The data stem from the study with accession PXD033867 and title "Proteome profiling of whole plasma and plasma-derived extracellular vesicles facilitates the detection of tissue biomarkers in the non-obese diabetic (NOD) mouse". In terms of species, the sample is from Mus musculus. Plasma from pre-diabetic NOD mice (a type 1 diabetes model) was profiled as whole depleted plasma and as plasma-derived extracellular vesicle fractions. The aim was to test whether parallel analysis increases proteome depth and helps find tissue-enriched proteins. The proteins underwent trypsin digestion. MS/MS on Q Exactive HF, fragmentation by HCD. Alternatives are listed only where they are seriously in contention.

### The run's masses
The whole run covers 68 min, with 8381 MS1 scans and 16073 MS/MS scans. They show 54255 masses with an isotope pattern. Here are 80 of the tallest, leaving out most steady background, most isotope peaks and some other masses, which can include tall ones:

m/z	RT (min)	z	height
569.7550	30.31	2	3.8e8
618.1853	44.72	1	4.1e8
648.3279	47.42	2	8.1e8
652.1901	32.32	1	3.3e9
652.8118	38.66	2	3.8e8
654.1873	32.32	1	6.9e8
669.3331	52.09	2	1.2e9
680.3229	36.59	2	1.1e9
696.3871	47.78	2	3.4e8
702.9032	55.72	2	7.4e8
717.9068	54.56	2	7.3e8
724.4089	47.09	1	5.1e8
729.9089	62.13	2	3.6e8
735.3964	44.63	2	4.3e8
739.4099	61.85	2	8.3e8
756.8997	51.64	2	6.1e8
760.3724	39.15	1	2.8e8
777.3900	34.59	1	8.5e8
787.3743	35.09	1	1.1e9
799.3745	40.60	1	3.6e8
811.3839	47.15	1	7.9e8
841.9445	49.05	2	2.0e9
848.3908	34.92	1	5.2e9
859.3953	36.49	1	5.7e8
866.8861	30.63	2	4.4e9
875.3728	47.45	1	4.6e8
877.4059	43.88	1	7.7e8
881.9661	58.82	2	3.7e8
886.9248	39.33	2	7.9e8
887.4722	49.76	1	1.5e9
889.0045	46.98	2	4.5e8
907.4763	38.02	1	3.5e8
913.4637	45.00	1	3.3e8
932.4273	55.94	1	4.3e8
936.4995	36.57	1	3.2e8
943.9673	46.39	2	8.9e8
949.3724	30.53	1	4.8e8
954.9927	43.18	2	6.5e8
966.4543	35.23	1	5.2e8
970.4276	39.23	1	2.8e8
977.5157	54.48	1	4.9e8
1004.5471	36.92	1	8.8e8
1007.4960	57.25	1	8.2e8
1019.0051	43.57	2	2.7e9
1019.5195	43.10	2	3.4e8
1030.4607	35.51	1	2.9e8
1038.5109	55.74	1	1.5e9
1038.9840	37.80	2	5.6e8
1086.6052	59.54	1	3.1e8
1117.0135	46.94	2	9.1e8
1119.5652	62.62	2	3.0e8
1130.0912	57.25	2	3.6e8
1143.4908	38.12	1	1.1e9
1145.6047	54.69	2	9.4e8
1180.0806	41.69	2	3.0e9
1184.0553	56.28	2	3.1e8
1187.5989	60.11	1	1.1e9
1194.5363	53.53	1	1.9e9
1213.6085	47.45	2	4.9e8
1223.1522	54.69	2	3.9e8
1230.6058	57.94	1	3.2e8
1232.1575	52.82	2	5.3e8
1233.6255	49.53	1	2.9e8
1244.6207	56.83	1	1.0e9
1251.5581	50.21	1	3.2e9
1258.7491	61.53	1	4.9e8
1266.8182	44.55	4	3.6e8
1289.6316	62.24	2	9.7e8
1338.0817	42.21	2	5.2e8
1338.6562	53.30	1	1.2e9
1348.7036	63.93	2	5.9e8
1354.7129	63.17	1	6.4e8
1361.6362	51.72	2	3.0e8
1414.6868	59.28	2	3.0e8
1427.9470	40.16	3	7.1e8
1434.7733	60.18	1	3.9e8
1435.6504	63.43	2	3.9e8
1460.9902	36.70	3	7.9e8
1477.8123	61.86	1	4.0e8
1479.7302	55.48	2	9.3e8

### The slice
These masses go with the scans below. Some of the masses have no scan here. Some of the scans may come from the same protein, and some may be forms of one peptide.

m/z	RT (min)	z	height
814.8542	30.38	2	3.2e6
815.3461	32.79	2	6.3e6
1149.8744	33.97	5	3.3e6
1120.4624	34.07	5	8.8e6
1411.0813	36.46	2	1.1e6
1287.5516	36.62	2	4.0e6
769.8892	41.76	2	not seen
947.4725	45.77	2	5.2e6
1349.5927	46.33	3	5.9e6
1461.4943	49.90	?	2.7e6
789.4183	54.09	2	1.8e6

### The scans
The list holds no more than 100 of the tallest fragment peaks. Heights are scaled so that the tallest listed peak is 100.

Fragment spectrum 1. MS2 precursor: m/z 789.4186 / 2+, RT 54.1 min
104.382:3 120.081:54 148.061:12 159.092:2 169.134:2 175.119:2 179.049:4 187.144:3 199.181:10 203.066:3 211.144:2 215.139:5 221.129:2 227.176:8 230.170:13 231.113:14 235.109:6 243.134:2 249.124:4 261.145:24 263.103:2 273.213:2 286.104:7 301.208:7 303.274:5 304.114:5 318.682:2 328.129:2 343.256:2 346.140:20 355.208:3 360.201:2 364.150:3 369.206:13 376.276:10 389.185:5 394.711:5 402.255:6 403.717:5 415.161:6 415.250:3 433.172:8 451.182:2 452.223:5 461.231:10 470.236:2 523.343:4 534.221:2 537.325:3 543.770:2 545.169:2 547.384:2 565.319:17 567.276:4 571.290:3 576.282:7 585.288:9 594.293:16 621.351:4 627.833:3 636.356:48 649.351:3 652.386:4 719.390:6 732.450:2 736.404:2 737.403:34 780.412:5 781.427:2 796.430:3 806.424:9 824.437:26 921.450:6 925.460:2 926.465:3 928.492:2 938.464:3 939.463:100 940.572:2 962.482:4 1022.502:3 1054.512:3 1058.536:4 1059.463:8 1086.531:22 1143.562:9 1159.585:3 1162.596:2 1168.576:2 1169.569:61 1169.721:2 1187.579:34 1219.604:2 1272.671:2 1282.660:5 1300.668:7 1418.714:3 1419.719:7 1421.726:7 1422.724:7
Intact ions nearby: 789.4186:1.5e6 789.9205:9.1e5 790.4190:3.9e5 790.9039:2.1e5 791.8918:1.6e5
Fragment assignments: y1 +K(+229.16) (376.276), y2 +F (523.343), y3 +E (652.386), y4 +E (781.427), y5 +F (928.492), y7 +SF (1162.596), b1 +(+229.16)-A (301.208), b2 +N (415.250), b4 +SF (649.351), b6 +FE (925.460), b7 +E (1054.512), y6-NH3 (1058.536), a1 (273.213), a4 (621.351), precursor-NH3²⁺ (780.412), imm. F (120.081), tag ion (230.170), b6 isotope (926.465)
Ranked matches:
#1 (+229.16)-ANSFFEEFK(+229.16) with an M+1 precursor | 70%
Source protein: Coagulation factor X (F10, O88947), if the peptide is right

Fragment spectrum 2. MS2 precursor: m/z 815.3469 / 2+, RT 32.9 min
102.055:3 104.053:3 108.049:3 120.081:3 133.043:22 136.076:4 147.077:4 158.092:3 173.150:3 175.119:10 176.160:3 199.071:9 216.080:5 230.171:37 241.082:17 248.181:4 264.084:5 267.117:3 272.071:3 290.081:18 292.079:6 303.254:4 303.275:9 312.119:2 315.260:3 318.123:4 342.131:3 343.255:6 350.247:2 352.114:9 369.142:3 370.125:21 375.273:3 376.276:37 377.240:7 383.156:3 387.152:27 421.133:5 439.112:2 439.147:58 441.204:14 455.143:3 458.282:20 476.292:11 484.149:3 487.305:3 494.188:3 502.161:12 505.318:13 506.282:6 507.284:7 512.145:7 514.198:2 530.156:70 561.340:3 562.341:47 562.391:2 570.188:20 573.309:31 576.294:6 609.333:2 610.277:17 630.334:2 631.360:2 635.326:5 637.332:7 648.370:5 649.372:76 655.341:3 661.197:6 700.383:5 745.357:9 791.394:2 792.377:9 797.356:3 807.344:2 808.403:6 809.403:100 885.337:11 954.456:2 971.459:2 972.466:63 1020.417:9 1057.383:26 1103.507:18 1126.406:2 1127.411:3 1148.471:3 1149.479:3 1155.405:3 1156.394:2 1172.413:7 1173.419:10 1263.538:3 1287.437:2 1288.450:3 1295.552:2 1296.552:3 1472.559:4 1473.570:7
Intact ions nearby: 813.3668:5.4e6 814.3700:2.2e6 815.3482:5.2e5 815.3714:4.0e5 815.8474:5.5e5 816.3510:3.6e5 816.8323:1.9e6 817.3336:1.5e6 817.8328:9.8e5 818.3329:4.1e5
Fragment assignments: y1 +R (175.119), y4 +QFC(+57.02) (610.277), y6 +C(+57.02)D (885.337), y8 +GD (1057.383), y9 +N(+0.98) (1172.413), y10 +D (1287.437), b1 +(+229.16)-L (343.255), b2 +D (458.282), b3 +N(+0.98) (573.309), b4 +G (630.334), b5 +D (745.357), b7 +C(+57.02)D (1020.417), b8 +Q (1148.471), b9 +F (1295.552), y1-NH3 (158.092), y2-NH3 (318.123), a1 (315.260), imm. F (120.081), imm. C(cam) (133.043), tag ion (230.171), b8 isotope (1149.479), y9 isotope (1173.419), y10 isotope (1288.450), b9 isotope (1296.552)
Ranked matches:
#1 (+229.16)-LDN(+0.98)GDC(+57.02)DQFC(+57.02)R | 99%
Source protein: Coagulation factor X (F10, O88947)

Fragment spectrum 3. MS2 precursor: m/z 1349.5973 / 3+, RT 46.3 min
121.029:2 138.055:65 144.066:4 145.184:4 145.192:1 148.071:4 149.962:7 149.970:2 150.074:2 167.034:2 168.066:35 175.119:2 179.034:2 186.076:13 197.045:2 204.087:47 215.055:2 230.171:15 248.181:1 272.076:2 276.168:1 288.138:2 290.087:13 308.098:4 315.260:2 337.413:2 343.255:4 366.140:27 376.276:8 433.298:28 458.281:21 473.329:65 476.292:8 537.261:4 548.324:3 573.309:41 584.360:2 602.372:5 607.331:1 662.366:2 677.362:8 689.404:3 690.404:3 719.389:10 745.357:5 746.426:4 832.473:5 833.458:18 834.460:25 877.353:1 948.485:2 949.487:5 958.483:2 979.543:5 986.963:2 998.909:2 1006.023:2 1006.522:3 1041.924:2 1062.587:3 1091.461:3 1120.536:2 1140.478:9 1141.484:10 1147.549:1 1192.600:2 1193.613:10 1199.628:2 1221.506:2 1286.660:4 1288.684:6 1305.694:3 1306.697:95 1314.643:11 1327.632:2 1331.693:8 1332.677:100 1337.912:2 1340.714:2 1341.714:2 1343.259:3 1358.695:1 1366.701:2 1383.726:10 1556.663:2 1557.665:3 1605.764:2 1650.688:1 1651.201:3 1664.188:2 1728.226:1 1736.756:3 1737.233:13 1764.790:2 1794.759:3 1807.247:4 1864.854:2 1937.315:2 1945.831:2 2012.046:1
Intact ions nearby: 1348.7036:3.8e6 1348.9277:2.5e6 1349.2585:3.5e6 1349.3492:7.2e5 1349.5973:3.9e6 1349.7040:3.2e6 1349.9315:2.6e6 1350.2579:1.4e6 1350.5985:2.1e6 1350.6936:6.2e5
Fragment assignments: y1 +K(+229.16) (376.276), y2 +G (433.298), y3 +D (548.324), y4 +N (662.366), y5 +G (719.389), y6 +L (832.473), y7 +F (979.543), y9 +GY (1199.628), y10 +S (1286.660), y14 (1764.790), y29²⁺ (1794.759), tag ion (230.171)
Ranked matches:
#1 (+229.16)-DNGDC(+57.02)DQFC(+57.02)REEQNSVVC(+57.02)SC(+57.02)ASGYFLGNDGK(+229.16) | 90%
Source protein: Coagulation factor X (F10, O88947)

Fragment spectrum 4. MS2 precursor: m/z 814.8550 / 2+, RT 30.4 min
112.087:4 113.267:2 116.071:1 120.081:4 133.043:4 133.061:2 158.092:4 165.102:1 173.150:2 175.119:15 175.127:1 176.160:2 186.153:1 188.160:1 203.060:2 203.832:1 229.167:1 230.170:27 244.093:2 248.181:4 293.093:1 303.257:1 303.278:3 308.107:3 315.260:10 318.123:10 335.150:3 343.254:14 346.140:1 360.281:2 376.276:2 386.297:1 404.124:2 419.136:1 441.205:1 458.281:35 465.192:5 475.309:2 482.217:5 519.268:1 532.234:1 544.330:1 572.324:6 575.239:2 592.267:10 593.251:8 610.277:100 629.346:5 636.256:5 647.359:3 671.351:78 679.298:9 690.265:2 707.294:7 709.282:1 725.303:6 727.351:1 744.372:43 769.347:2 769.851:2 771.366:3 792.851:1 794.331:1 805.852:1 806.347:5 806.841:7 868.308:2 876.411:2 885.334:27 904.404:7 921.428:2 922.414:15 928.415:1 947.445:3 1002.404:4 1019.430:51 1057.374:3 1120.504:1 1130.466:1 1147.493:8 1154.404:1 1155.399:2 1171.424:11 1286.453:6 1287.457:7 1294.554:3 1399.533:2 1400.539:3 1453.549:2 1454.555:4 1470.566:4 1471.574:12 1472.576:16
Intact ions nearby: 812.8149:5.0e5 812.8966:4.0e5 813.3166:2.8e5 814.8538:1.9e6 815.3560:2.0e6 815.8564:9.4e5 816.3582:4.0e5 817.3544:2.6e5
Compared with scan 2, this peptide measures about 0.98 Da lighter. Recurring here: that scan's b1, b2, y1, y4, y6 and y8. Moved by the same mass: scan 2's b3 to 572.324, b4 to 629.346, b5 to 744.372, b7 to 1019.430, b8 to 1147.493.
Fragment assignments: y1 +R (175.119), y2 +C(+57.02) (335.150), y3 +F (482.217), y4 +Q (610.277), y5 +D (725.303), y6 +C(+57.02) (885.334), y8 +GD (1057.374), y9 +N (1171.424), y10 +D (1286.453), b1 +(+229.16)-L (343.254), b2 +D (458.281), b3 +N (572.324), b4 +G (629.346), b5 +D (744.372), b6 +C(+57.02) (904.404), b7 +D (1019.430), b8 +Q (1147.493), b9 +F (1294.554), y1-NH3 (158.092), y2-NH3 (318.123), y3-NH3 (465.192), y4-H2O (592.267), y4-NH3 (593.251), y5-H2O (707.294), y6-NH3 (868.308), y9-NH3 (1154.404), b5-NH3 (727.351), b7-NH3 (1002.404), b8-NH3 (1130.466), a1 (315.260), a3 (544.330), a6 (876.411), precursor-H2O²⁺ (805.852), precursor-NH3²⁺ (806.347), int. DQ (244.093), int. FC(+57.02) (308.107), int. C(+57.02)DQ (404.124), imm. R-NH3 (112.087), imm. F (120.081), imm. C(cam) (133.043), tag ion (230.170), y9-NH3 isotope (1155.399), y10 isotope (1287.457)
Ranked matches:
#1 (+229.16)-LDNGDC(+57.02)DQFC(+57.02)R | 99%
Source protein: Coagulation factor X (F10, O88947)

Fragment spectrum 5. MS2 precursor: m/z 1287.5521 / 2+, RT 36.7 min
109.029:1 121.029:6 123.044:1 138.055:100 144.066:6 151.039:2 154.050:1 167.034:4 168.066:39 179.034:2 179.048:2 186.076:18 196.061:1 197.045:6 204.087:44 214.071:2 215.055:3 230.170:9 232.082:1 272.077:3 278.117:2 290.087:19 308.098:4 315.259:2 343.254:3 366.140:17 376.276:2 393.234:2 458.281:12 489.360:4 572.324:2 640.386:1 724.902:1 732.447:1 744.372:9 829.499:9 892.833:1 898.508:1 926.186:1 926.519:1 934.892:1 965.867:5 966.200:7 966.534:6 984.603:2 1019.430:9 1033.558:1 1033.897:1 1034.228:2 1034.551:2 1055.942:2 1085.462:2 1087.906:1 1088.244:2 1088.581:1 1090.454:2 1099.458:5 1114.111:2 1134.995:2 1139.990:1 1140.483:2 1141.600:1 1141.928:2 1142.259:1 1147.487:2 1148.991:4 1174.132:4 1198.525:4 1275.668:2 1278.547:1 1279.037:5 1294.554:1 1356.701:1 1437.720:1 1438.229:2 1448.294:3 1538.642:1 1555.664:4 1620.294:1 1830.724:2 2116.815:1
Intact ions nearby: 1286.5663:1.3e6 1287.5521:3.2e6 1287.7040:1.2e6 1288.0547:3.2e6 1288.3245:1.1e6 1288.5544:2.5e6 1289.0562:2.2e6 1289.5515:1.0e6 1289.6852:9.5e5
Against scan 4, this peptide measures about 945.39 Da heavier. Shared peaks include scan 4's b1, b2, b3, b5, b7, b8 and b9. Moved by the same mass: that scan's y4 to 1555.664 (y12 here), y6 to 1830.724 (y14 here), y9 to 2116.815 (y17 here).
Fragment assignments: y1 +C(+57.02) (179.048), y2 +V (278.117), y12 (1555.664), y14 +C(+57.02)D (1830.724), y17 +NGD (2116.815), b1 +(+229.16)-L (343.254), b2 +D (458.281), b3 +N (572.324), b5 +GD (744.372), b7 +C(+57.02)D (1019.430), b8 +Q (1147.487), b9 +F (1294.554), b13²⁺ (934.892), b15²⁺ +QN (1055.942), b16²⁺ +S (1099.458), b17²⁺ +V (1148.991), b18²⁺ +V (1198.525), y12-NH3 (1538.642), b16-H2O²⁺ (1090.454), b17-H2O²⁺ (1139.990), b17-NH3²⁺ (1140.483), a1 (315.259), precursor-H2O²⁺ (1278.547), precursor-NH3²⁺ (1279.037), tag ion (230.170)
Ranked matches:
#1 (+229.16)-LDNGDC(+57.02)DQFC(+57.02)REEQNSVVC(+57.02) | 99%
Source protein: Coagulation factor X (F10, O88947)

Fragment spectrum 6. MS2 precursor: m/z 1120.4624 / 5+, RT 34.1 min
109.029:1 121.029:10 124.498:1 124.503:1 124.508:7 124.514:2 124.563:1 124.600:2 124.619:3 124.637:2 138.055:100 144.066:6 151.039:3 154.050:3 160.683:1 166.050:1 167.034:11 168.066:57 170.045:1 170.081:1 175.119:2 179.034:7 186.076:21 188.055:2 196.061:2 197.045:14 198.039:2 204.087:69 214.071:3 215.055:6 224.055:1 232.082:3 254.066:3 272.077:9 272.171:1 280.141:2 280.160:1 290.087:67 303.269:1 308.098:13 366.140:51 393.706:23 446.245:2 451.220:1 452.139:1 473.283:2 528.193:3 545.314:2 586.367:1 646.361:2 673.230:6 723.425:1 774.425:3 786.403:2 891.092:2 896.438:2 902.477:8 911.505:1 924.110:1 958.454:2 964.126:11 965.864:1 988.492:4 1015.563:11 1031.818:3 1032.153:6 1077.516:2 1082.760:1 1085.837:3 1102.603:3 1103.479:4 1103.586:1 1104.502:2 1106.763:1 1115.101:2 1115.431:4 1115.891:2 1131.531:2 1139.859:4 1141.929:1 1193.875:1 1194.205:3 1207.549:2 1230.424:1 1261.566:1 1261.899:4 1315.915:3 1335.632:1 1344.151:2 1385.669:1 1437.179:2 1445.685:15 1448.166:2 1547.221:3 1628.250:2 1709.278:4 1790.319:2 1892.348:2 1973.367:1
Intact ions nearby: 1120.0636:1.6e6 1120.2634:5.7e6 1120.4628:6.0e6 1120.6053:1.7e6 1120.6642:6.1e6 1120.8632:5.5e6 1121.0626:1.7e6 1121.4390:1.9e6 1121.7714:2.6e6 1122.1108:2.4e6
Fragment assignments: y1 +R (175.119), y4 +GIQ (473.283), y5 +L (586.367), y6 +H (723.425), y8 +ST (911.505), b6 (988.492), oxonium HexNAc fragment (138.055), oxonium HexNAc fragment (144.066), oxonium HexNAc-2H2O (168.066), oxonium HexNAc-H2O (186.076), oxonium HexNAc (204.087), oxonium NeuGc-H2O (290.087), oxonium NeuGc (308.098), oxonium HexHexNAc (366.140), oxonium Hex2HexNAc (528.193), Y0³⁺ (896.438), Y1³⁺ (964.126), Y2³⁺ (1031.818), Y3³⁺ (1085.837), Y4³⁺ (1139.859), Y5³⁺ (1193.875), Y0²⁺ (1344.151), Y1²⁺ (1445.685), Y2²⁺ (1547.221), Y3²⁺ (1628.250), Y4²⁺ (1709.278), Y5²⁺ (1790.319), Y2³⁺ isotope (1032.153), Y5³⁺ isotope (1194.205)
Ranked matches:
#1 (+229.16)-EYHTIDDHC(+57.02)VYN(+2908.98)STHLGIQR with an M+2 precursor | 90%
Source protein: Alpha-1-acid glycoprotein 2 (Orm2, P07361)

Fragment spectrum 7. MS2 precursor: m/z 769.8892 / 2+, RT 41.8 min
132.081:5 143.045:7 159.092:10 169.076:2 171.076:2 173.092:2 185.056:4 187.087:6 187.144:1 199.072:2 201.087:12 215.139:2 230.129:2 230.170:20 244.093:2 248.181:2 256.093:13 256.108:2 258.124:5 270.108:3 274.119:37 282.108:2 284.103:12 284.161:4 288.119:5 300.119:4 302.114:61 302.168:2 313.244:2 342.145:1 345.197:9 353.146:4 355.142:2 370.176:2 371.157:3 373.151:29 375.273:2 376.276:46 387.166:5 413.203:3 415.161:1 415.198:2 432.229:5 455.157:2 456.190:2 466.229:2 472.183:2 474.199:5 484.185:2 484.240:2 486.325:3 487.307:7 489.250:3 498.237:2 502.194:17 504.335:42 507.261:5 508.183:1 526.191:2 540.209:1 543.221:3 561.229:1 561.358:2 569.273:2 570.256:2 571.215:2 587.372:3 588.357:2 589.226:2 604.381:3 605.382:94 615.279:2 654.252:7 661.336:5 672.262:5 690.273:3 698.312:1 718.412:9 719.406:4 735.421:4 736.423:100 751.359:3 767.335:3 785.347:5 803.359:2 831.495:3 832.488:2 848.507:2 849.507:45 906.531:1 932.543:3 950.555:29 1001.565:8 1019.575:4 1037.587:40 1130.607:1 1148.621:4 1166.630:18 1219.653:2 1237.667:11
Fragment assignments: y1 +K(+229.16) (376.276), y2 +Q (504.335), y3 +T (605.382), y4 +M (736.423), y5 +L (849.507), y6 +T (950.555), y7 +S (1037.587), y8 +E (1166.630), y9 +A (1237.667), b2 +DW (302.114), b3 +A (373.151), b4 +E (502.194), b5 +S (589.226), b6 +T (690.273), b7 +L (803.359), y2-H2O (486.325), y2-NH3 (487.307), y3-H2O (587.372), y3-NH3 (588.357), y4-H2O (718.412), y5-H2O (831.495), y5-NH3 (832.488), y6-H2O (932.543), y7-H2O (1019.575), y8-H2O (1148.621), y9-H2O (1219.653), b2-H2O (284.103), b3-H2O (355.142), b4-H2O (484.185), b5-H2O (571.215), b6-H2O (672.262), b7-H2O (785.347), a2 (274.119), a4 (474.199), a5 (561.229), int. AE-CO (173.092), int. TL-CO (187.144), int. AE (201.087), int. TL (215.139), int. WA-CO (230.129), int. WA (258.124), int. AES-H2O (270.108), int. AES (288.119), int. WAE (387.166), imm. W (159.092), tag ion (230.170)
Ranked matches:
#1 DWAESTLMTQK(+229.16) | 99%
Source protein: Coagulation factor X (F10, O88947)

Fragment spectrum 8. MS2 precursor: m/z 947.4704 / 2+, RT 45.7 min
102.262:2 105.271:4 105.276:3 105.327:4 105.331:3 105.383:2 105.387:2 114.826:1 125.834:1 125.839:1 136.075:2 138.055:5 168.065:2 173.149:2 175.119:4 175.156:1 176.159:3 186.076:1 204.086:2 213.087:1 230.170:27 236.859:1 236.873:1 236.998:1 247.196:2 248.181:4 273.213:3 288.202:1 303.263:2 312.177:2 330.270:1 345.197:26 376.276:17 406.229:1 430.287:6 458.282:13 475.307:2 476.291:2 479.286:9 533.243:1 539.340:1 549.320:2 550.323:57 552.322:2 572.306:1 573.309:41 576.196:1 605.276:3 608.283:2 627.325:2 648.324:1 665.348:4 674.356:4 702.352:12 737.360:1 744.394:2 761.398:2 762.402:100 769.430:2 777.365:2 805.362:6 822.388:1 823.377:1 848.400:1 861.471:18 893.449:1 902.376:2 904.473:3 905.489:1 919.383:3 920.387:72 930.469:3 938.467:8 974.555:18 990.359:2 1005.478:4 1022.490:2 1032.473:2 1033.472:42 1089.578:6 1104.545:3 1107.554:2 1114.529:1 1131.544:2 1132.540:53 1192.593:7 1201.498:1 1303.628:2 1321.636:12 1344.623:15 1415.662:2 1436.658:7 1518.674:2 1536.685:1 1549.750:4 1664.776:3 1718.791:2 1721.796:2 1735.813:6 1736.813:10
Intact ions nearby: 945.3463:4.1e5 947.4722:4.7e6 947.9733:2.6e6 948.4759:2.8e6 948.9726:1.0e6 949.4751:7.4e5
Fragment assignments: y1 +K(+229.16) (376.276), y2 +C (479.286), y3 +A (550.323), y4 +D (665.348), y5 +P (762.402), y6 +V (861.471), y7 +I (974.555), y8 +D (1089.578), y9 +C (1192.593), y10 +E (1321.636), y11 +D (1436.658), y12 +I (1549.750), b1 +(+229.16)-D (345.197), b2 +I (458.282), b3 +D (573.309), b4 +E (702.352), b5 +C (805.362), b6 +D (920.387), b7 +I (1033.472), b8 +V (1132.540), b10 +PD (1344.623), b11 +A (1415.662), b12 +C (1518.674), y4-NH3 (648.324), y5-H2O (744.394), y10-H2O (1303.628), b6-H2O (902.376), b8-H2O (1114.529), a2 (430.287), a4 (674.356), a5 (777.365), a7 (1005.478), a8 (1104.545), precursor-H2O²⁺ (938.467), int. PD (213.087), tag ion (230.170)
Ranked matches:
#1 (+229.16)-DIDECDIVPDACK(+229.16) | 99%
Source protein: EGF-containing fibulin-like extracellular matrix protein 1 (Efemp1, Q8BPB5)

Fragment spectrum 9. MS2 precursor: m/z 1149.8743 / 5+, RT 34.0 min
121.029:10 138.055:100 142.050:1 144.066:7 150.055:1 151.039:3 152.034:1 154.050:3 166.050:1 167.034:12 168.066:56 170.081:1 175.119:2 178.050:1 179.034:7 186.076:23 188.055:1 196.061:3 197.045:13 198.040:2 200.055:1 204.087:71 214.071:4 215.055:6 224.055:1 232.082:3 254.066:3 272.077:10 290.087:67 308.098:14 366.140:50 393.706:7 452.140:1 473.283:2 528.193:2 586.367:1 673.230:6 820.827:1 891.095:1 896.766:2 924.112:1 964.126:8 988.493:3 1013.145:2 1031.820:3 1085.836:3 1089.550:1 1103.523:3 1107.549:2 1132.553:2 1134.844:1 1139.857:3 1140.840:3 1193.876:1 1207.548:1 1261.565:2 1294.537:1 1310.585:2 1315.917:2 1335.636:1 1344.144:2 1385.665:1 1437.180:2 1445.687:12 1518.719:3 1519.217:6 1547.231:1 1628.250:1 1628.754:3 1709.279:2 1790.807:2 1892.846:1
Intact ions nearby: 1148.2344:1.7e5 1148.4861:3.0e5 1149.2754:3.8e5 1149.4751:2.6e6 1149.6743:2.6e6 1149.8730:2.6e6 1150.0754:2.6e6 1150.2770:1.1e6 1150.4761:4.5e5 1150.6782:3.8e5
Fragment assignments: y1 +R (175.119), y4 +GIQ (473.283), y5 +L (586.367), b6 (988.493), b7 +D (1103.523), oxonium HexNAc fragment (138.055), oxonium HexNAc fragment (144.066), oxonium HexNAc-2H2O (168.066), oxonium HexNAc-H2O (186.076), oxonium HexNAc (204.087), oxonium NeuGc-H2O (290.087), oxonium NeuGc (308.098), oxonium HexHexNAc (366.140), oxonium Hex2HexNAc (528.193), Y1³⁺ (964.126), Y2³⁺ (1031.820), Y3³⁺ (1085.836), Y4³⁺ (1139.857), Y5³⁺ (1193.876), Y0²⁺ (1344.144), Y1²⁺ (1445.687), Y1+Fuc²⁺ (1518.719), Y2²⁺ (1547.231), Y3²⁺ (1628.250), Y4²⁺ (1709.279), Y1+Fuc²⁺ isotope (1519.217), Y3²⁺ isotope (1628.754)
Ranked matches:
#1 (+229.16)-EYHTIDDHC(+57.02)VYNSTHLGIQR, glycosylated (about 3056 Da of glycan, composition uncertain), taking the precursor as the M+2 isotope peak | 90%
Source protein: Alpha-1-acid glycoprotein 2 (Orm2, P07361)

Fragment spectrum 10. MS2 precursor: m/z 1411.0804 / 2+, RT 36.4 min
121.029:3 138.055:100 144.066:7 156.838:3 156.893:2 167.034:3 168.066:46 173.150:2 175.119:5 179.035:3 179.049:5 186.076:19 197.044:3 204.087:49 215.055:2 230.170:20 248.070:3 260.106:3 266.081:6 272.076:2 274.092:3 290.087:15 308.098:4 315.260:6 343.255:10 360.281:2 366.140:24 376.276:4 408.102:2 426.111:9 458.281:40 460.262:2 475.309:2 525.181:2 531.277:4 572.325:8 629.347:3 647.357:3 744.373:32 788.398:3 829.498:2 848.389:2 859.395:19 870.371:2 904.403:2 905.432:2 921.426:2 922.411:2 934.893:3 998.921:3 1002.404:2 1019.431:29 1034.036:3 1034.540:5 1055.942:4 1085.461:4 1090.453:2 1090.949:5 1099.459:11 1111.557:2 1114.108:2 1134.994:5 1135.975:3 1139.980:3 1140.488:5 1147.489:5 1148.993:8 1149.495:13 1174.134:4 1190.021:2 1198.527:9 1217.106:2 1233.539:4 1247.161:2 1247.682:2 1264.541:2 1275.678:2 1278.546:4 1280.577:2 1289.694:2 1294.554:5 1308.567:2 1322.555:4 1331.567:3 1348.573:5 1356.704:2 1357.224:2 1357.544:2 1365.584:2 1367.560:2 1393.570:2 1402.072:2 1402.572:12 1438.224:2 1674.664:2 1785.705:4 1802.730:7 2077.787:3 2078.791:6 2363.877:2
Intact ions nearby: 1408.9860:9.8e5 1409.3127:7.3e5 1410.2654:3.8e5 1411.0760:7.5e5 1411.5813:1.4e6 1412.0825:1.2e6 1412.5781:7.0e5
Compared with scan 5, this peptide measures about 247.06 Da heavier. The peaks in common include scan 5's b8, b9, b13²⁺, b15²⁺, b16²⁺, b17²⁺, b18²⁺ and y1. Moved by the same mass: scan 5's y2 to 525.181 (y4 here), y12 to 1802.730 (y14 here), y14 to 2077.787 (y16 here), y17 to 2363.877 (y19 here).
Fragment assignments: y1 +C(+57.02) (179.049), y2 +S (266.081), y3 +C(+57.02) (426.111), y4 +V (525.181), y11 (1367.560), y13 +FC(+57.02) (1674.664), y14 +Q (1802.730), y16 +C(+57.02)D (2077.787), y19 +NGD (2363.877), b1 +(+229.16)-L (343.255), b2 +D (458.281), b3 +N (572.325), b4 +G (629.347), b5 +D (744.373), b6 +C(+57.02) (904.403), b7 +D (1019.431), b8 +Q (1147.489), b9 +F (1294.554), b12²⁺ +C(+57.02)RE (870.371), b13²⁺ +E (934.893), b14²⁺ +Q (998.921), b15²⁺ +N (1055.942), b16²⁺ +S (1099.459), b17²⁺ +V (1148.993), b18²⁺ +V (1198.527), b19²⁺ +C(+57.02) (1278.546), y2-H2O (248.070), y3-H2O (408.102), y14-NH3 (1785.705), b7-NH3 (1002.404), b16-H2O²⁺ (1090.453), b16-NH3²⁺ (1090.949), b17-H2O²⁺ (1139.980), b17-NH3²⁺ (1140.488), b18-NH3²⁺ (1190.021), a1 (315.260), precursor-H2O²⁺ (1402.072), precursor-NH3²⁺ (1402.572), tag ion (230.170), b17²⁺ isotope (1149.495), y16 isotope (2078.791)
Ranked matches:
#1 (+229.16)-LDNGDC(+57.02)DQFC(+57.02)REEQNSVVC(+57.02)SC(+57.02) | 99%
Source protein: Coagulation factor X (F10, O88947)

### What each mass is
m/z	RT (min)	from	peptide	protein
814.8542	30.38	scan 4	(+229.16)-LDNGDC(+57.02)DQFC(+57.02)R	F10
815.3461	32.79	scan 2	(+229.16)-LDN(+0.98)GDC(+57.02)DQFC(+57.02)R	F10
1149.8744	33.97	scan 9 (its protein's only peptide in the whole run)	(+229.16)-EYHTIDDHC(+57.02)VYNSTHLGIQR plus an N-glycan near 3056 Da; its composition is open, taking the precursor as the M+2 isotope peak	Orm2 (rests on one peptide)
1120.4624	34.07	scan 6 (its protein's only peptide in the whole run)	(+229.16)-EYHTIDDHC(+57.02)VYN(+2908.98)STHLGIQR with an M+2 precursor	Orm2 (rests on one peptide)
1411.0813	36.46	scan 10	(+229.16)-LDNGDC(+57.02)DQFC(+57.02)REEQNSVVC(+57.02)SC(+57.02)	F10
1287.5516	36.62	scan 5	(+229.16)-LDNGDC(+57.02)DQFC(+57.02)REEQNSVVC(+57.02)	F10
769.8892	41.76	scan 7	DWAESTLMTQK(+229.16)	F10
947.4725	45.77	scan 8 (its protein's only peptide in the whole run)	(+229.16)-DIDECDIVPDACK(+229.16)	Efemp1 (rests on one peptide)
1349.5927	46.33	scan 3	(+229.16)-DNGDC(+57.02)DQFC(+57.02)REEQNSVVC(+57.02)SC(+57.02)ASGYFLGNDGK(+229.16)	F10
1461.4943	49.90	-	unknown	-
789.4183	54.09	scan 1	(+229.16)-ANSFFEEFK(+229.16) with an M+1 precursor (uncertain)	F10, if the peptide is right

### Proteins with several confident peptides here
- Scans 2, 3, 4, 5, 7 and 10: 5 peptides of Coagulation factor X (F10, O88947). These scans cover residues 131-162 and 344-354 of its 481 residues. Scan 1 may belong here too.